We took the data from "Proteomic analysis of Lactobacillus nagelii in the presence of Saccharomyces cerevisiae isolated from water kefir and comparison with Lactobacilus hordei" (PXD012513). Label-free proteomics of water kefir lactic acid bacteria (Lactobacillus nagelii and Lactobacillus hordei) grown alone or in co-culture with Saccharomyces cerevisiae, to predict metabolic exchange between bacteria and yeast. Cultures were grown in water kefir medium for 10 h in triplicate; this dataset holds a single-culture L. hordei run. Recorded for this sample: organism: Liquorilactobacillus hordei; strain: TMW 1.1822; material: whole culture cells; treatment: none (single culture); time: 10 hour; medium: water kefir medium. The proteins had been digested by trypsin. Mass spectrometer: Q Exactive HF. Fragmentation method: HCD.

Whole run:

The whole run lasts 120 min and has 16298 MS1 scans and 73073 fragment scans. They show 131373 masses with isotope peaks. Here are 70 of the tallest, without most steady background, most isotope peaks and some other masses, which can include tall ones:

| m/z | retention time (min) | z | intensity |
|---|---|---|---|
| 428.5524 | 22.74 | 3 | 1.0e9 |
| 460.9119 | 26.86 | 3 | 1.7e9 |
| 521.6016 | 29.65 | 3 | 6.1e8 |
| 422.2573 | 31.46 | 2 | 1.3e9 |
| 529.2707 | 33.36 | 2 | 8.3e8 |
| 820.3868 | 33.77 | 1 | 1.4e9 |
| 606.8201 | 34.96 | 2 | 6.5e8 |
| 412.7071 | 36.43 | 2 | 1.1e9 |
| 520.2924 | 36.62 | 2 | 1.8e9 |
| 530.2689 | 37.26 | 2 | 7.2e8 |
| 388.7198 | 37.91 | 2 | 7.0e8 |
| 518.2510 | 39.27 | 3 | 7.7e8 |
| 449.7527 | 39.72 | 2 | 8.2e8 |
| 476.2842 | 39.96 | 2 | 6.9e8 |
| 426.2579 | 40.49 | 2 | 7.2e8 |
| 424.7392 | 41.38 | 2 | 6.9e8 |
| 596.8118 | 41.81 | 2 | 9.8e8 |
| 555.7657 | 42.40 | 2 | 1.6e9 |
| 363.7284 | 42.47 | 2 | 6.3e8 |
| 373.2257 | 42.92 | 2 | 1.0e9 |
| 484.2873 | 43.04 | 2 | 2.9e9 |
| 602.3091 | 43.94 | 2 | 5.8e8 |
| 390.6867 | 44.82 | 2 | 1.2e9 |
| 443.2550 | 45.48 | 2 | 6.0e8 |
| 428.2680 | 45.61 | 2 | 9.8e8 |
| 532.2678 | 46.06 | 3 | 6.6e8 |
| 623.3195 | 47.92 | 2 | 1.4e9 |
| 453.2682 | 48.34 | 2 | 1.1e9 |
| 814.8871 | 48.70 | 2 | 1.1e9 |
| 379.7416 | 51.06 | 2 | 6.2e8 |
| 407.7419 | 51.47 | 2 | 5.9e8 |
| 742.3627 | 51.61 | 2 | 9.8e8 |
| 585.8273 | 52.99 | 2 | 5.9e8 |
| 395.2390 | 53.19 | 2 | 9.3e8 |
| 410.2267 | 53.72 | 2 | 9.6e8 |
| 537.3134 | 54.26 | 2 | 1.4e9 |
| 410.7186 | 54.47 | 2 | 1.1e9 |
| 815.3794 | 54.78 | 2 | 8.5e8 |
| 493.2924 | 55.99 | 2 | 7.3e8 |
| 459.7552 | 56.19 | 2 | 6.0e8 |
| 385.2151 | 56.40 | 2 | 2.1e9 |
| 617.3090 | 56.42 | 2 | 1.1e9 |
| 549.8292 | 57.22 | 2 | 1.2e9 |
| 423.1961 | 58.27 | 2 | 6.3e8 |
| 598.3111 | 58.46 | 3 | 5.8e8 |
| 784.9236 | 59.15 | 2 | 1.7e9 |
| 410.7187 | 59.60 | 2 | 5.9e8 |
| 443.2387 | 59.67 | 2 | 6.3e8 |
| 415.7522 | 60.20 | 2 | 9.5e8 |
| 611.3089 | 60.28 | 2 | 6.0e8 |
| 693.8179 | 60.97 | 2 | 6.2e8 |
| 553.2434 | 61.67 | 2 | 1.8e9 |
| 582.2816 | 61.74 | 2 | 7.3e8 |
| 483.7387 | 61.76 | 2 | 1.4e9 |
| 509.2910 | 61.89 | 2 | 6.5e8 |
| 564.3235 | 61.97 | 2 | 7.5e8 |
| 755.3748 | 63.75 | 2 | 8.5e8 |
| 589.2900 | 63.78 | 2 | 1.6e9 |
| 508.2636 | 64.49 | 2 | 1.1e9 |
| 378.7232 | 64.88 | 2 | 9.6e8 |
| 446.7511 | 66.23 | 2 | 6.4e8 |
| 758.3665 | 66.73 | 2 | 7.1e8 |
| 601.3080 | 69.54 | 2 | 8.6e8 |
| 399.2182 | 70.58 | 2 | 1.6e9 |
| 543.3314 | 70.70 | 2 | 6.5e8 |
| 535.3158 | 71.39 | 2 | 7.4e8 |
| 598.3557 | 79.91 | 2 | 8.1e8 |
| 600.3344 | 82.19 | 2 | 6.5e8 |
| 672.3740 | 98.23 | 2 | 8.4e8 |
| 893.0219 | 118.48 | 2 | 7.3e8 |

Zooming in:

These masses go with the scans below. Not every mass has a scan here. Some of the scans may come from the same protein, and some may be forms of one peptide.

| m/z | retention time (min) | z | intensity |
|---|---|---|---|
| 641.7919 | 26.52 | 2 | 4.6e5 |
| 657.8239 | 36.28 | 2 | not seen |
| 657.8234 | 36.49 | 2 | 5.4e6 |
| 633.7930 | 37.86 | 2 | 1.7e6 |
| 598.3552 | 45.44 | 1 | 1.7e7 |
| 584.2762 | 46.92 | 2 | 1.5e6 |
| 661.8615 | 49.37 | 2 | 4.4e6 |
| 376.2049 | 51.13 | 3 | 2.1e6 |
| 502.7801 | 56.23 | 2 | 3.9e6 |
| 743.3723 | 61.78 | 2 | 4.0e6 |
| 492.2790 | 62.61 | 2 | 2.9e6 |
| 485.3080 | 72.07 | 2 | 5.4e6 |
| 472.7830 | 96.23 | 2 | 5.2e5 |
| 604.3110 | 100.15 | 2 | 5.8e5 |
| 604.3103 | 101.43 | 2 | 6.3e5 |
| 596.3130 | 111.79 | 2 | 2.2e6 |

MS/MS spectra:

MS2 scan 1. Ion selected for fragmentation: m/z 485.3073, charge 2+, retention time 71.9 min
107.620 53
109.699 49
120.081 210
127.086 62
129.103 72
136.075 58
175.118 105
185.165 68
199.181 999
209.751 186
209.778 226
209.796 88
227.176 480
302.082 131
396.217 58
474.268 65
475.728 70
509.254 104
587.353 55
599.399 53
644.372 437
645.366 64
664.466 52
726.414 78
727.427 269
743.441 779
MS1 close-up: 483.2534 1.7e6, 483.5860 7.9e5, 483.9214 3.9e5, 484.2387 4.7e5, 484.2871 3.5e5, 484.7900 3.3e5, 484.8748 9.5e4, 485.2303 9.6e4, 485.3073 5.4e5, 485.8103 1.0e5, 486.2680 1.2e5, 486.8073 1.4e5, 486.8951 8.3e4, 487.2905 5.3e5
First choice: LIVGLGNVGK (probable, 90%)
From: Peptidyl-tRNA hydrolase (pth, A0A3S6QMI0, Liquorilactobacillus hordei)
Labelled peaks:
107.620 53 ?
109.699 49 ?
120.081 210 ?
127.086 62 ?
129.103 72 y1-18
136.075 58 ?
175.118 105 ?
185.165 68 ?
199.181 999 a2
209.751 186 ?
209.778 226 ?
209.796 88 ?
227.176 480 b2
302.082 131 ?
396.217 58 ?
474.268 65 y5
475.728 70 ?
509.254 104 ?
587.353 55 y6
599.399 53 ?
644.372 437 y7
645.366 64 ?
664.466 52 ?
726.414 78 y8-17
727.427 269 ?
743.441 779 y8

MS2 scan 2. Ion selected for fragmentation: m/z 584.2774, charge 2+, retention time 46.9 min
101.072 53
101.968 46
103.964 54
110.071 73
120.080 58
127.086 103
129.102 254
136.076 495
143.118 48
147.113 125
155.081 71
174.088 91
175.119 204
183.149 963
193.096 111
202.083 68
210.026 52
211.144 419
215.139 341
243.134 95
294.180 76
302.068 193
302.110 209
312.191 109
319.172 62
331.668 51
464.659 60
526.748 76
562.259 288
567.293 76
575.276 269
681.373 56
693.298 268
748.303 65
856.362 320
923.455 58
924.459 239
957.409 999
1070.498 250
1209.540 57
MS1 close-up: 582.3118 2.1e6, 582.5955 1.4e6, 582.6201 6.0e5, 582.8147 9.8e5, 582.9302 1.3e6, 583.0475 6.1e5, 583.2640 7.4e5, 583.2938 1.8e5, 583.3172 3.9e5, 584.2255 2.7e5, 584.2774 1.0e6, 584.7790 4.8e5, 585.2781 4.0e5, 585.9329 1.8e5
First choice: PLTYMNESGR (secure, 99%)
From: Peptidyl-tRNA hydrolase (pth, A0A3S6QMI0, Liquorilactobacillus hordei)
Labelled peaks:
101.072 53 ?
101.968 46 ?
103.964 54 ?
110.071 73 ?
120.080 58 ?
127.086 103 ?
129.102 254 ?
136.076 495 Y immonium
143.118 48 ?
147.113 125 ?
155.081 71 ?
174.088 91 ?
175.119 204 y1
183.149 963 a2
193.096 111 ?
202.083 68 ?
210.026 52 ?
211.144 419 b2
215.139 341 int LT
243.134 95 ?
294.180 76 b3-18
302.068 193 ?
302.110 209 ?
312.191 109 b3
319.172 62 y3
331.668 51 ?
464.659 60 ?
526.748 76 y9-18^2
562.259 288 y5
567.293 76 ?
575.276 269 precursor-18^2
681.373 56 ?
693.298 268 y6
748.303 65 ?
856.362 320 y7
923.455 58 ?
924.459 239 ?
957.409 999 y8
1070.498 250 y9
1209.540 57 ?

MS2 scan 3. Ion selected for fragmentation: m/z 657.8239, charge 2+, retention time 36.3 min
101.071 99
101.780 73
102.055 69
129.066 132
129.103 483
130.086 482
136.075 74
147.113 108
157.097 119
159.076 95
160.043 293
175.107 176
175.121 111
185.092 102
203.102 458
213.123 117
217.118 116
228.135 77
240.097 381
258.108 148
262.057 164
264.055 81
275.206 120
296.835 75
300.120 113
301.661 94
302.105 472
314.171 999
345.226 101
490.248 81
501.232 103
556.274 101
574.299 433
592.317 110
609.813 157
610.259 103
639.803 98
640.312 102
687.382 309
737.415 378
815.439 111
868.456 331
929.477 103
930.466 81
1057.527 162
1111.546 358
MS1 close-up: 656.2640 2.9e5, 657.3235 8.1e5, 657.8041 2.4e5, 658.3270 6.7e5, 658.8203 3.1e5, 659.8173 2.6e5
First choice: EQQNQLDNGIR (secure, 98%)
From: Peptidyl-tRNA hydrolase (pth, A0A3S6QMI0, Liquorilactobacillus hordei)
Labelled peaks:
101.071 99 Q immonium
101.780 73 ?
102.055 69 a1
129.066 132 ?
129.103 483 ?
130.086 482 ?
136.075 74 ?
147.113 108 ?
157.097 119 ?
159.076 95 ?
160.043 293 ?
175.107 176 ?
175.121 111 y1
185.092 102 ?
203.102 458 ?
213.123 117 ?
217.118 116 ?
228.135 77 ?
240.097 381 b2-18
258.108 148 b2
262.057 164 ?
264.055 81 ?
275.206 120 ?
296.835 75 ?
300.120 113 ?
301.661 94 ?
302.105 472 ?
314.171 999 ?
345.226 101 y3
490.248 81 ?
501.232 103 ?
556.274 101 y5-18
574.299 433 y5
592.317 110 ?
609.813 157 ?
610.259 103 b5-18
639.803 98 ?
640.312 102 ?
687.382 309 y6
737.415 378 ?
815.439 111 y7
868.456 331 ?
929.477 103 y8
930.466 81 ?
1057.527 162 y9
1111.546 358 ?

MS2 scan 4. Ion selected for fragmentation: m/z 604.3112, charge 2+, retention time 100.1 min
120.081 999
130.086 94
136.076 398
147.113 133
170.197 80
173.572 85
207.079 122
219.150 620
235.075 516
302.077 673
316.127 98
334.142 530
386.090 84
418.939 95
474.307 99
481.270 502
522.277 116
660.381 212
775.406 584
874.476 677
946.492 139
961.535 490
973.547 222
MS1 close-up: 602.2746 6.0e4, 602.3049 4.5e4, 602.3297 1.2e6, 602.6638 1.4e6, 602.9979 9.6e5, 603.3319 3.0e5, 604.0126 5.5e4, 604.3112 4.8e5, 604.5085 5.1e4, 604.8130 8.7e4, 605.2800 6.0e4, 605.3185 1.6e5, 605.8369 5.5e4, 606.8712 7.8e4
First choice: M(ox)SVVDWVLSR (secure, 99%)
From: Peptidyl-tRNA hydrolase (pth, A0A3S6QMI0, Liquorilactobacillus hordei)
Labelled peaks:
120.081 999 ?
130.086 94 ?
136.076 398 ?
147.113 133 ?
170.197 80 ?
173.572 85 ?
207.079 122 a2
219.150 620 ?
235.075 516 b2
302.077 673 ?
316.127 98 b3-18
334.142 530 b3
386.090 84 ?
418.939 95 ?
474.307 99 y4
481.270 502 ?
522.277 116 y9-17^2
660.381 212 y5
775.406 584 y6
874.476 677 y7
946.492 139 ?
961.535 490 ?
973.547 222 y8

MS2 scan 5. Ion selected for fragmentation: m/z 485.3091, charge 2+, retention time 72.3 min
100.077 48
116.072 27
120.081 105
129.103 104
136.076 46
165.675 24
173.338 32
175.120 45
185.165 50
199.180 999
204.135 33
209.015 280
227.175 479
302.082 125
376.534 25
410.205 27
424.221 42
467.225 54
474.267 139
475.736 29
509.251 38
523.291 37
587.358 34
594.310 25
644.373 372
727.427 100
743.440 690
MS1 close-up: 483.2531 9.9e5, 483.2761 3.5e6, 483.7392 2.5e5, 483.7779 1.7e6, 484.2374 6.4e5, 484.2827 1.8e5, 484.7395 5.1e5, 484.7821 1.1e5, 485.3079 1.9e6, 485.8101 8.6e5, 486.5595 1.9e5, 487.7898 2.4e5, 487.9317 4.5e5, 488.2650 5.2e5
Same precursor as scan 1 and at about the same time. Recurring here: scan 1's b2, y5, y7 and y8.
First choice: LIVGLGNVGK (secure, 99%)
From: Peptidyl-tRNA hydrolase (pth, A0A3S6QMI0, Liquorilactobacillus hordei)
Labelled peaks:
100.077 48 ?
116.072 27 ?
120.081 105 ?
129.103 104 y1-18
136.076 46 ?
165.675 24 ?
173.338 32 ?
175.120 45 ?
185.165 50 ?
199.180 999 a2
204.135 33 y2
209.015 280 ?
227.175 479 b2
302.082 125 ?
376.534 25 ?
410.205 27 ?
424.221 42 ?
467.225 54 ?
474.267 139 y5
475.736 29 ?
509.251 38 ?
523.291 37 ?
587.358 34 ?
594.310 25 ?
644.373 372 y7
727.427 100 ?
743.440 690 y8

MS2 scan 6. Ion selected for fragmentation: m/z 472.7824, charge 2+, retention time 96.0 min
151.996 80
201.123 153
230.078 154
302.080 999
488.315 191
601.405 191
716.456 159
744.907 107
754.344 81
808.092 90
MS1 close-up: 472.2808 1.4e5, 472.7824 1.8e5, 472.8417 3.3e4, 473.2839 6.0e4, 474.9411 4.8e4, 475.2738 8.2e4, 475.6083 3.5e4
First choice: NDLLSLIR at M+1 (probable, 90%)
From: ABC transporter ATP-binding protein (BSQ49_11105, A0A3S6QRF6, Liquorilactobacillus hordei)
Labelled peaks:
151.996 80 ?
201.123 153 ?
230.078 154 b2
302.080 999 ?
488.315 191 y4
601.405 191 y5
716.456 159 ?
744.907 107 ?
754.344 81 ?
808.092 90 ?

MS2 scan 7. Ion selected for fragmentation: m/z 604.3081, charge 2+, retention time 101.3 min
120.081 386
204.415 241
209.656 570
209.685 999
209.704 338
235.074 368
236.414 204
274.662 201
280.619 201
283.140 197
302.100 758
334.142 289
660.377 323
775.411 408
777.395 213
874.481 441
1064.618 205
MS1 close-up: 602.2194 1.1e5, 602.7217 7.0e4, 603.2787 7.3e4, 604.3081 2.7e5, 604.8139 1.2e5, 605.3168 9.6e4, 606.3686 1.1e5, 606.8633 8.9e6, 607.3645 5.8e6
The same precursor as scan 4. The peaks in common include scan 4's b2, b3, y5, y6 and y7.
First choice: M(ox)SVVDWVLSR (probable, 90%)
From: Peptidyl-tRNA hydrolase (pth, A0A3S6QMI0, Liquorilactobacillus hordei)
Labelled peaks:
120.081 386 ?
204.415 241 ?
209.656 570 ?
209.685 999 ?
209.704 338 ?
235.074 368 b2
236.414 204 ?
274.662 201 ?
280.619 201 ?
283.140 197 ?
302.100 758 ?
334.142 289 b3
660.377 323 y5
775.411 408 y6
777.395 213 ?
874.481 441 y7
1064.618 205 ?

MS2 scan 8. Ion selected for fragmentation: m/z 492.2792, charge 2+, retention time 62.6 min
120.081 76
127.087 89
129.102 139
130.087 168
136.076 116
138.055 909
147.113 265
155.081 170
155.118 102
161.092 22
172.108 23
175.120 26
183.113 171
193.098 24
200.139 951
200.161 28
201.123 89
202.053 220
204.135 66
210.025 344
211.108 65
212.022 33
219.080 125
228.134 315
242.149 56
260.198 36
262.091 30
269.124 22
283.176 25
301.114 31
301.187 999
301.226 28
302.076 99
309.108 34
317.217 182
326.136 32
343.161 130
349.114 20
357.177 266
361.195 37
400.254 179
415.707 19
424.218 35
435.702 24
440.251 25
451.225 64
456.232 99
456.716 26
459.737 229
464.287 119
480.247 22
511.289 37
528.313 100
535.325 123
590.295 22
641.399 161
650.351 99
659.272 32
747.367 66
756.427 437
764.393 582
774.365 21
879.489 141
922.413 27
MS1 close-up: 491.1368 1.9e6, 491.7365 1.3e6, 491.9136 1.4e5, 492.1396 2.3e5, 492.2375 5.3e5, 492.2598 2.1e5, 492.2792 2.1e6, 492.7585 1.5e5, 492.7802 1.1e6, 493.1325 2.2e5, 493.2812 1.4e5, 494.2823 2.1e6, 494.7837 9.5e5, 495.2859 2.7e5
First choice: NLDIQVPGK (secure, 99%)
From: ABC transporter ATP-binding protein (BSQ49_11105, A0A3S6QRF6, Liquorilactobacillus hordei)
Labelled peaks:
120.081 76 ?
127.087 89 int PG-28
129.102 139 y1-18
130.087 168 y1-17
136.076 116 ?
138.055 909 ?
147.113 265 y1
155.081 170 int PG
155.118 102 ?
161.092 22 ?
172.108 23 ?
175.120 26 ?
183.113 171 ?
193.098 24 ?
200.139 951 a2
200.161 28 ?
201.123 89 ?
202.053 220 ?
204.135 66 y2
210.025 344 ?
211.108 65 b2-17
212.022 33 ?
219.080 125 ?
228.134 315 b2
242.149 56 int IQ
260.198 36 ?
262.091 30 ?
269.124 22 ?
283.176 25 y3-18
301.114 31 ?
301.187 999 y3
301.226 28 ?
302.076 99 ?
309.108 34 ?
317.217 182 ?
326.136 32 b3-17
343.161 130 b3
349.114 20 ?
357.177 266 int DIQ
361.195 37 ?
400.254 179 y4
415.707 19 ?
424.218 35 ?
435.702 24 ?
440.251 25 ?
451.225 64 ?
456.232 99 ?
456.716 26 ?
459.737 229 ?
464.287 119 ?
480.247 22 ?
511.289 37 y5-17
528.313 100 y5
535.325 123 ?
590.295 22 ?
641.399 161 y6
650.351 99 ?
659.272 32 ?
747.367 66 ?
756.427 437 y7
764.393 582 ?
774.365 21 ?
879.489 141 ?
922.413 27 ?
Likely also present: AM(ox)NDAFGIK, 2+, precursor 491.74. Ions: b2 = 219.08, y2 = 260.20, y3 = 317.22, y4 = 464.29, y5 = 535.33, y6 = 650.35, y7 = 764.39

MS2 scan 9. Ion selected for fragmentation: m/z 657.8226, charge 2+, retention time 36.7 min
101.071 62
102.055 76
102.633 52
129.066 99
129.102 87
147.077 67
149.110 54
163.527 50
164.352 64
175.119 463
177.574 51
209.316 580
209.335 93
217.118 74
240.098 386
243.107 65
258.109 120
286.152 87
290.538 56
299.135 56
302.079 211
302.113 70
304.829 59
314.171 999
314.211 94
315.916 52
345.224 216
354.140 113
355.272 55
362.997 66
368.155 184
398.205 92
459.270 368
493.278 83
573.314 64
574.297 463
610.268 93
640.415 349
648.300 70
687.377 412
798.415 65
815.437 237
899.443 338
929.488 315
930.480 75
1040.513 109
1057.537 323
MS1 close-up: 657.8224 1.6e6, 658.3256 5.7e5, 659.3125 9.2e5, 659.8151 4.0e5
The same precursor as scan 3 and at about the same time. The peaks in common include scan 3's b2, y1, y3, y5, y6, y7, y8 and y9.
First choice: EQQNQLDNGIR (secure, 99%)
From: Peptidyl-tRNA hydrolase (pth, A0A3S6QMI0, Liquorilactobacillus hordei)
Labelled peaks:
101.071 62 Q immonium
102.055 76 a1
102.633 52 ?
129.066 99 ?
129.102 87 ?
147.077 67 ?
149.110 54 ?
163.527 50 ?
164.352 64 ?
175.119 463 y1
177.574 51 ?
209.316 580 ?
209.335 93 ?
217.118 74 ?
240.098 386 b2-18
243.107 65 int QN
258.109 120 b2
286.152 87 ?
290.538 56 ?
299.135 56 ?
302.079 211 ?
302.113 70 ?
304.829 59 ?
314.171 999 ?
314.211 94 ?
315.916 52 ?
345.224 216 y3
354.140 113 ?
355.272 55 ?
362.997 66 ?
368.155 184 b3-18
398.205 92 ?
459.270 368 y4
493.278 83 ?
573.314 64 ?
574.297 463 y5
610.268 93 b5-18
640.415 349 ?
648.300 70 ?
687.377 412 y6
798.415 65 y7-17
815.437 237 y7
899.443 338 ?
929.488 315 y8
930.480 75 ?
1040.513 109 y9-17
1057.537 323 y9

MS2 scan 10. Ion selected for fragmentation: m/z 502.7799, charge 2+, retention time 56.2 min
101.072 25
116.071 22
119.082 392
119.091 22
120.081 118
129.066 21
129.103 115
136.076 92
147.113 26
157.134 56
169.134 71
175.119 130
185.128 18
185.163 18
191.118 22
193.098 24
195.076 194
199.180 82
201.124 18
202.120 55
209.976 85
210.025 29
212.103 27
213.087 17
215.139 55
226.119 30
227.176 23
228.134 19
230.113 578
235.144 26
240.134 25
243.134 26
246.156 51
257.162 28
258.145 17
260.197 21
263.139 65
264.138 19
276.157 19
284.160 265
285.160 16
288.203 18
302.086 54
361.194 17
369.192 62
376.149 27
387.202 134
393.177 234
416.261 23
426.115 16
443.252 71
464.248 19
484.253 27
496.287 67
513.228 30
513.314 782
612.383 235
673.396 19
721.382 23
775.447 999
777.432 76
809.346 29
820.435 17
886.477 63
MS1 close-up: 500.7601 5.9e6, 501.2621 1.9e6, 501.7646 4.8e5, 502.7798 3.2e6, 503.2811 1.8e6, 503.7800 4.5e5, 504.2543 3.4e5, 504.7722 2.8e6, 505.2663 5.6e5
First choice: TQYVPQLR (secure, 99%)
From: ABC transporter ATP-binding protein (BSQ49_11105, A0A3S6QRF6, Liquorilactobacillus hordei)
Labelled peaks:
101.072 25 Q immonium
116.071 22 ?
119.082 392 ?
119.091 22 ?
120.081 118 ?
129.066 21 ?
129.103 115 ?
136.076 92 Y immonium
147.113 26 ?
157.134 56 ?
169.134 71 ?
175.119 130 y1
185.128 18 ?
185.163 18 ?
191.118 22 ?
193.098 24 ?
195.076 194 ?
199.180 82 ?
201.124 18 ?
202.120 55 a2
209.976 85 ?
210.025 29 ?
212.103 27 b2-18
213.087 17 b2-17
215.139 55 ?
226.119 30 int PQ
227.176 23 ?
228.134 19 ?
230.113 578 b2
235.144 26 int YV-28
240.134 25 ?
243.134 26 ?
246.156 51 ?
257.162 28 y4^2
258.145 17 ?
260.197 21 ?
263.139 65 int YV
264.138 19 ?
276.157 19 ?
284.160 265 ?
285.160 16 ?
288.203 18 y2
302.086 54 ?
361.194 17 ?
369.192 62 ?
376.149 27 b3-17
387.202 134 ?
393.177 234 b3
416.261 23 y3
426.115 16 ?
443.252 71 ?
464.248 19 ?
484.253 27 ?
496.287 67 y4-17
513.228 30 ?
513.314 782 y4
612.383 235 y5
673.396 19 ?
721.382 23 ?
775.447 999 y6
777.432 76 ?
809.346 29 ?
820.435 17 ?
886.477 63 y7-17

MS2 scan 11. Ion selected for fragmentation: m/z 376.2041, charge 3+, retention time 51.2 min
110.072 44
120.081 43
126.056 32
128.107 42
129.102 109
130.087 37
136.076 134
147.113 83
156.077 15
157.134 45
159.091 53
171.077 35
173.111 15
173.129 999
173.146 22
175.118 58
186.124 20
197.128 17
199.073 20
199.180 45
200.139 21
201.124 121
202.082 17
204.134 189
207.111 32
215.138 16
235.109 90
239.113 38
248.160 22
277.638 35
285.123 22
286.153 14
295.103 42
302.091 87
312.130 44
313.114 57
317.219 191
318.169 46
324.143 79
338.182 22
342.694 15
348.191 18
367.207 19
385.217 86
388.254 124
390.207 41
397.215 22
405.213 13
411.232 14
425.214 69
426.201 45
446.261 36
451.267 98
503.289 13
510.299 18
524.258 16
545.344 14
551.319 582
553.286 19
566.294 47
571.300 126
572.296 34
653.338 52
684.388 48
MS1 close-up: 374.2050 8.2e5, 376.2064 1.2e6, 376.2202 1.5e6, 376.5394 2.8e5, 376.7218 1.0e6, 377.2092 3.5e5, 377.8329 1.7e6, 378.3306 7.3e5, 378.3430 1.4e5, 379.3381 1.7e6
First choice: QSNLLWHTK (secure, 99%)
From: ABC transporter ATP-binding protein (BSQ49_11105, A0A3S6QRF6, Liquorilactobacillus hordei)
Labelled peaks:
110.072 44 H immonium
120.081 43 ?
126.056 32 ?
128.107 42 ?
129.102 109 y1-18
130.087 37 y1-17
136.076 134 ?
147.113 83 y1
156.077 15 ?
157.134 45 ?
159.091 53 W immonium
171.077 35 ?
173.111 15 ?
173.129 999 ?
173.146 22 ?
175.118 58 ?
186.124 20 ?
197.128 17 ?
199.073 20 b2-17
199.180 45 ?
200.139 21 ?
201.124 121 ?
202.082 17 ?
204.134 189 ?
207.111 32 ?
215.138 16 ?
235.109 90 ?
239.113 38 ?
248.160 22 y2
277.638 35 y4-17^2
285.123 22 ?
286.153 14 y4^2
295.103 42 ?
302.091 87 ?
312.130 44 b3-18
313.114 57 b3-17
317.219 191 ?
318.169 46 ?
324.143 79 ?
338.182 22 ?
342.694 15 y5^2
348.191 18 ?
367.207 19 y3-18
385.217 86 y3
388.254 124 ?
390.207 41 ?
397.215 22 ?
405.213 13 ?
411.232 14 ?
425.214 69 b4-18
426.201 45 b4-17
446.261 36 ?
451.267 98 ?
503.289 13 ?
510.299 18 ?
524.258 16 ?
545.344 14 ?
551.319 582 ?
553.286 19 y4-18
566.294 47 ?
571.300 126 y4
572.296 34 ?
653.338 52 ?
684.388 48 y5

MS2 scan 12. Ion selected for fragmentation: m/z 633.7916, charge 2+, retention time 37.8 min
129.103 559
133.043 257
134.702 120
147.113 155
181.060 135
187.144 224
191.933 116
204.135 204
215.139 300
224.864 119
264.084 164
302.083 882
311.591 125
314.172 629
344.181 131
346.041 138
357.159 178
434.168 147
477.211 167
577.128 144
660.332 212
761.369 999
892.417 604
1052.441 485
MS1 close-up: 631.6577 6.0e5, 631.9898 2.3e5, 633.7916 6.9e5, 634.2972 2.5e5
First choice: LTC(cam)MTGENGVGK (secure, 99%)
From: ABC transporter ATP-binding protein (BSQ49_11105, A0A3S6QRF6, Liquorilactobacillus hordei)
Labelled peaks:
129.103 559 y1-18
133.043 257 C(cam) immonium
134.702 120 ?
147.113 155 y1
181.060 135 ?
187.144 224 a2
191.933 116 ?
204.135 204 y2
215.139 300 b2
224.864 119 ?
264.084 164 ?
302.083 882 ?
311.591 125 ?
314.172 629 ?
344.181 131 ?
346.041 138 ?
357.159 178 b3-18
434.168 147 ?
477.211 167 ?
577.128 144 ?
660.332 212 y7
761.369 999 y8
892.417 604 y9
1052.441 485 y10

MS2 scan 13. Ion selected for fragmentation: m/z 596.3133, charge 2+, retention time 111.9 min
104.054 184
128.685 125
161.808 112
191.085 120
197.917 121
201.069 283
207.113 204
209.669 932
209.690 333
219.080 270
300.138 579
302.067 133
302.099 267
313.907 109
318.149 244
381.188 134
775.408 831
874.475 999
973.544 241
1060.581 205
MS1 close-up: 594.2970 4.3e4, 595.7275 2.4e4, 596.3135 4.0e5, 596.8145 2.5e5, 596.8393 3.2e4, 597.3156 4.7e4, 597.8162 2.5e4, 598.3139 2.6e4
Compared with scan 7, this peptide measures about 15.99 Da lighter. The peaks in common include scan 7's y6 and y7. Moved by the same mass: scan 7's b2 to 219.08, b3 to 318.15.
First choice: MSVVDWVLSR (probable, 90%)
From: Peptidyl-tRNA hydrolase (pth, A0A3S6QMI0, Liquorilactobacillus hordei)
Labelled peaks:
104.054 184 M immonium
128.685 125 ?
161.808 112 ?
191.085 120 a2
197.917 121 ?
201.069 283 b2-18
207.113 204 ?
209.669 932 ?
209.690 333 ?
219.080 270 b2
300.138 579 b3-18
302.067 133 ?
302.099 267 ?
313.907 109 ?
318.149 244 b3
381.188 134 ?
775.408 831 y6
874.475 999 y7
973.544 241 y8
1060.581 205 y9

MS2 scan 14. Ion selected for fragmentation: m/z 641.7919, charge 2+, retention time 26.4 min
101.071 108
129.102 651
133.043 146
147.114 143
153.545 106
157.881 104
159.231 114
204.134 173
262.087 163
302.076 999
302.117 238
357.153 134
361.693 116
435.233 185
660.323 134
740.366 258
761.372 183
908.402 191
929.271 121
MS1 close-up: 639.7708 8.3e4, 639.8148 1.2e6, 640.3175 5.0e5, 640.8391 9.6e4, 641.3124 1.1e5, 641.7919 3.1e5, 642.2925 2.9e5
Compared with scan 12, the neutral mass is about 16.00 Da heavier. Shared peaks include that scan's y1, y2, y7 and y8. Moved by the same mass: scan 12's y9 to 908.40.
First choice: LTC(cam)M(ox)TGENGVGK (probable, 90%)
From: ABC transporter ATP-binding protein (BSQ49_11105, A0A3S6QRF6, Liquorilactobacillus hordei)
Labelled peaks:
101.071 108 ?
129.102 651 y1-18
133.043 146 C(cam) immonium
147.114 143 y1
153.545 106 ?
157.881 104 ?
159.231 114 ?
204.134 173 y2
262.087 163 ?
302.076 999 ?
302.117 238 ?
357.153 134 b3-18
361.693 116 ?
435.233 185 ?
660.323 134 y7
740.366 258 ?
761.372 183 y8
908.402 191 y9
929.271 121 ?

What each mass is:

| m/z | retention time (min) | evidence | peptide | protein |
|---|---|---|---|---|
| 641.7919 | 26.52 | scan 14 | LTC(cam)M(ox)TGENGVGK | ABC transporter ATP-binding protein (A0A3S6QRF6) |
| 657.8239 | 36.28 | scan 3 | EQQNQLDNGIR | pth |
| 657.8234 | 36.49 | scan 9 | EQQNQLDNGIR | pth |
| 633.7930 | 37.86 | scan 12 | LTC(cam)MTGENGVGK | ABC transporter ATP-binding protein (A0A3S6QRF6) |
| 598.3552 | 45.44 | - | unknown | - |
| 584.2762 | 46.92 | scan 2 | PLTYMNESGR | pth |
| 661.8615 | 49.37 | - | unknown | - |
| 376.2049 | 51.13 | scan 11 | QSNLLWHTK | ABC transporter ATP-binding protein (A0A3S6QRF6) |
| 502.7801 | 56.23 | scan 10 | TQYVPQLR | ABC transporter ATP-binding protein (A0A3S6QRF6) |
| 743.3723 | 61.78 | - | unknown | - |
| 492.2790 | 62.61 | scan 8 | NLDIQVPGK | ABC transporter ATP-binding protein (A0A3S6QRF6) |
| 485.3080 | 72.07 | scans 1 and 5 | LIVGLGNVGK | pth |
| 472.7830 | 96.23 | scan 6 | NDLLSLIR at M+1 | ABC transporter ATP-binding protein (A0A3S6QRF6) |
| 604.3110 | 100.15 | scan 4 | M(ox)SVVDWVLSR | pth |
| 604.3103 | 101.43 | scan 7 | M(ox)SVVDWVLSR | pth |
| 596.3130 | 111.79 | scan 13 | MSVVDWVLSR | pth |

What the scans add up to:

- Scans 1, 2, 3, 4, 5, 7, 9 and 13: 4 peptides of Peptidyl-tRNA hydrolase (pth, A0A3S6QMI0, Liquorilactobacillus hordei). These scans cover residues 3-12, 61-70, 139-148 and 152-162 of its 187 residues.
- Scans 6, 8, 10, 11, 12 and 14: 5 peptides of ABC transporter ATP-binding protein (BSQ49_11105, A0A3S6QRF6, Liquorilactobacillus hordei). These scans cover residues 9-17, 32-43, 70-77, 97-105 and 167-174 of its 218 residues.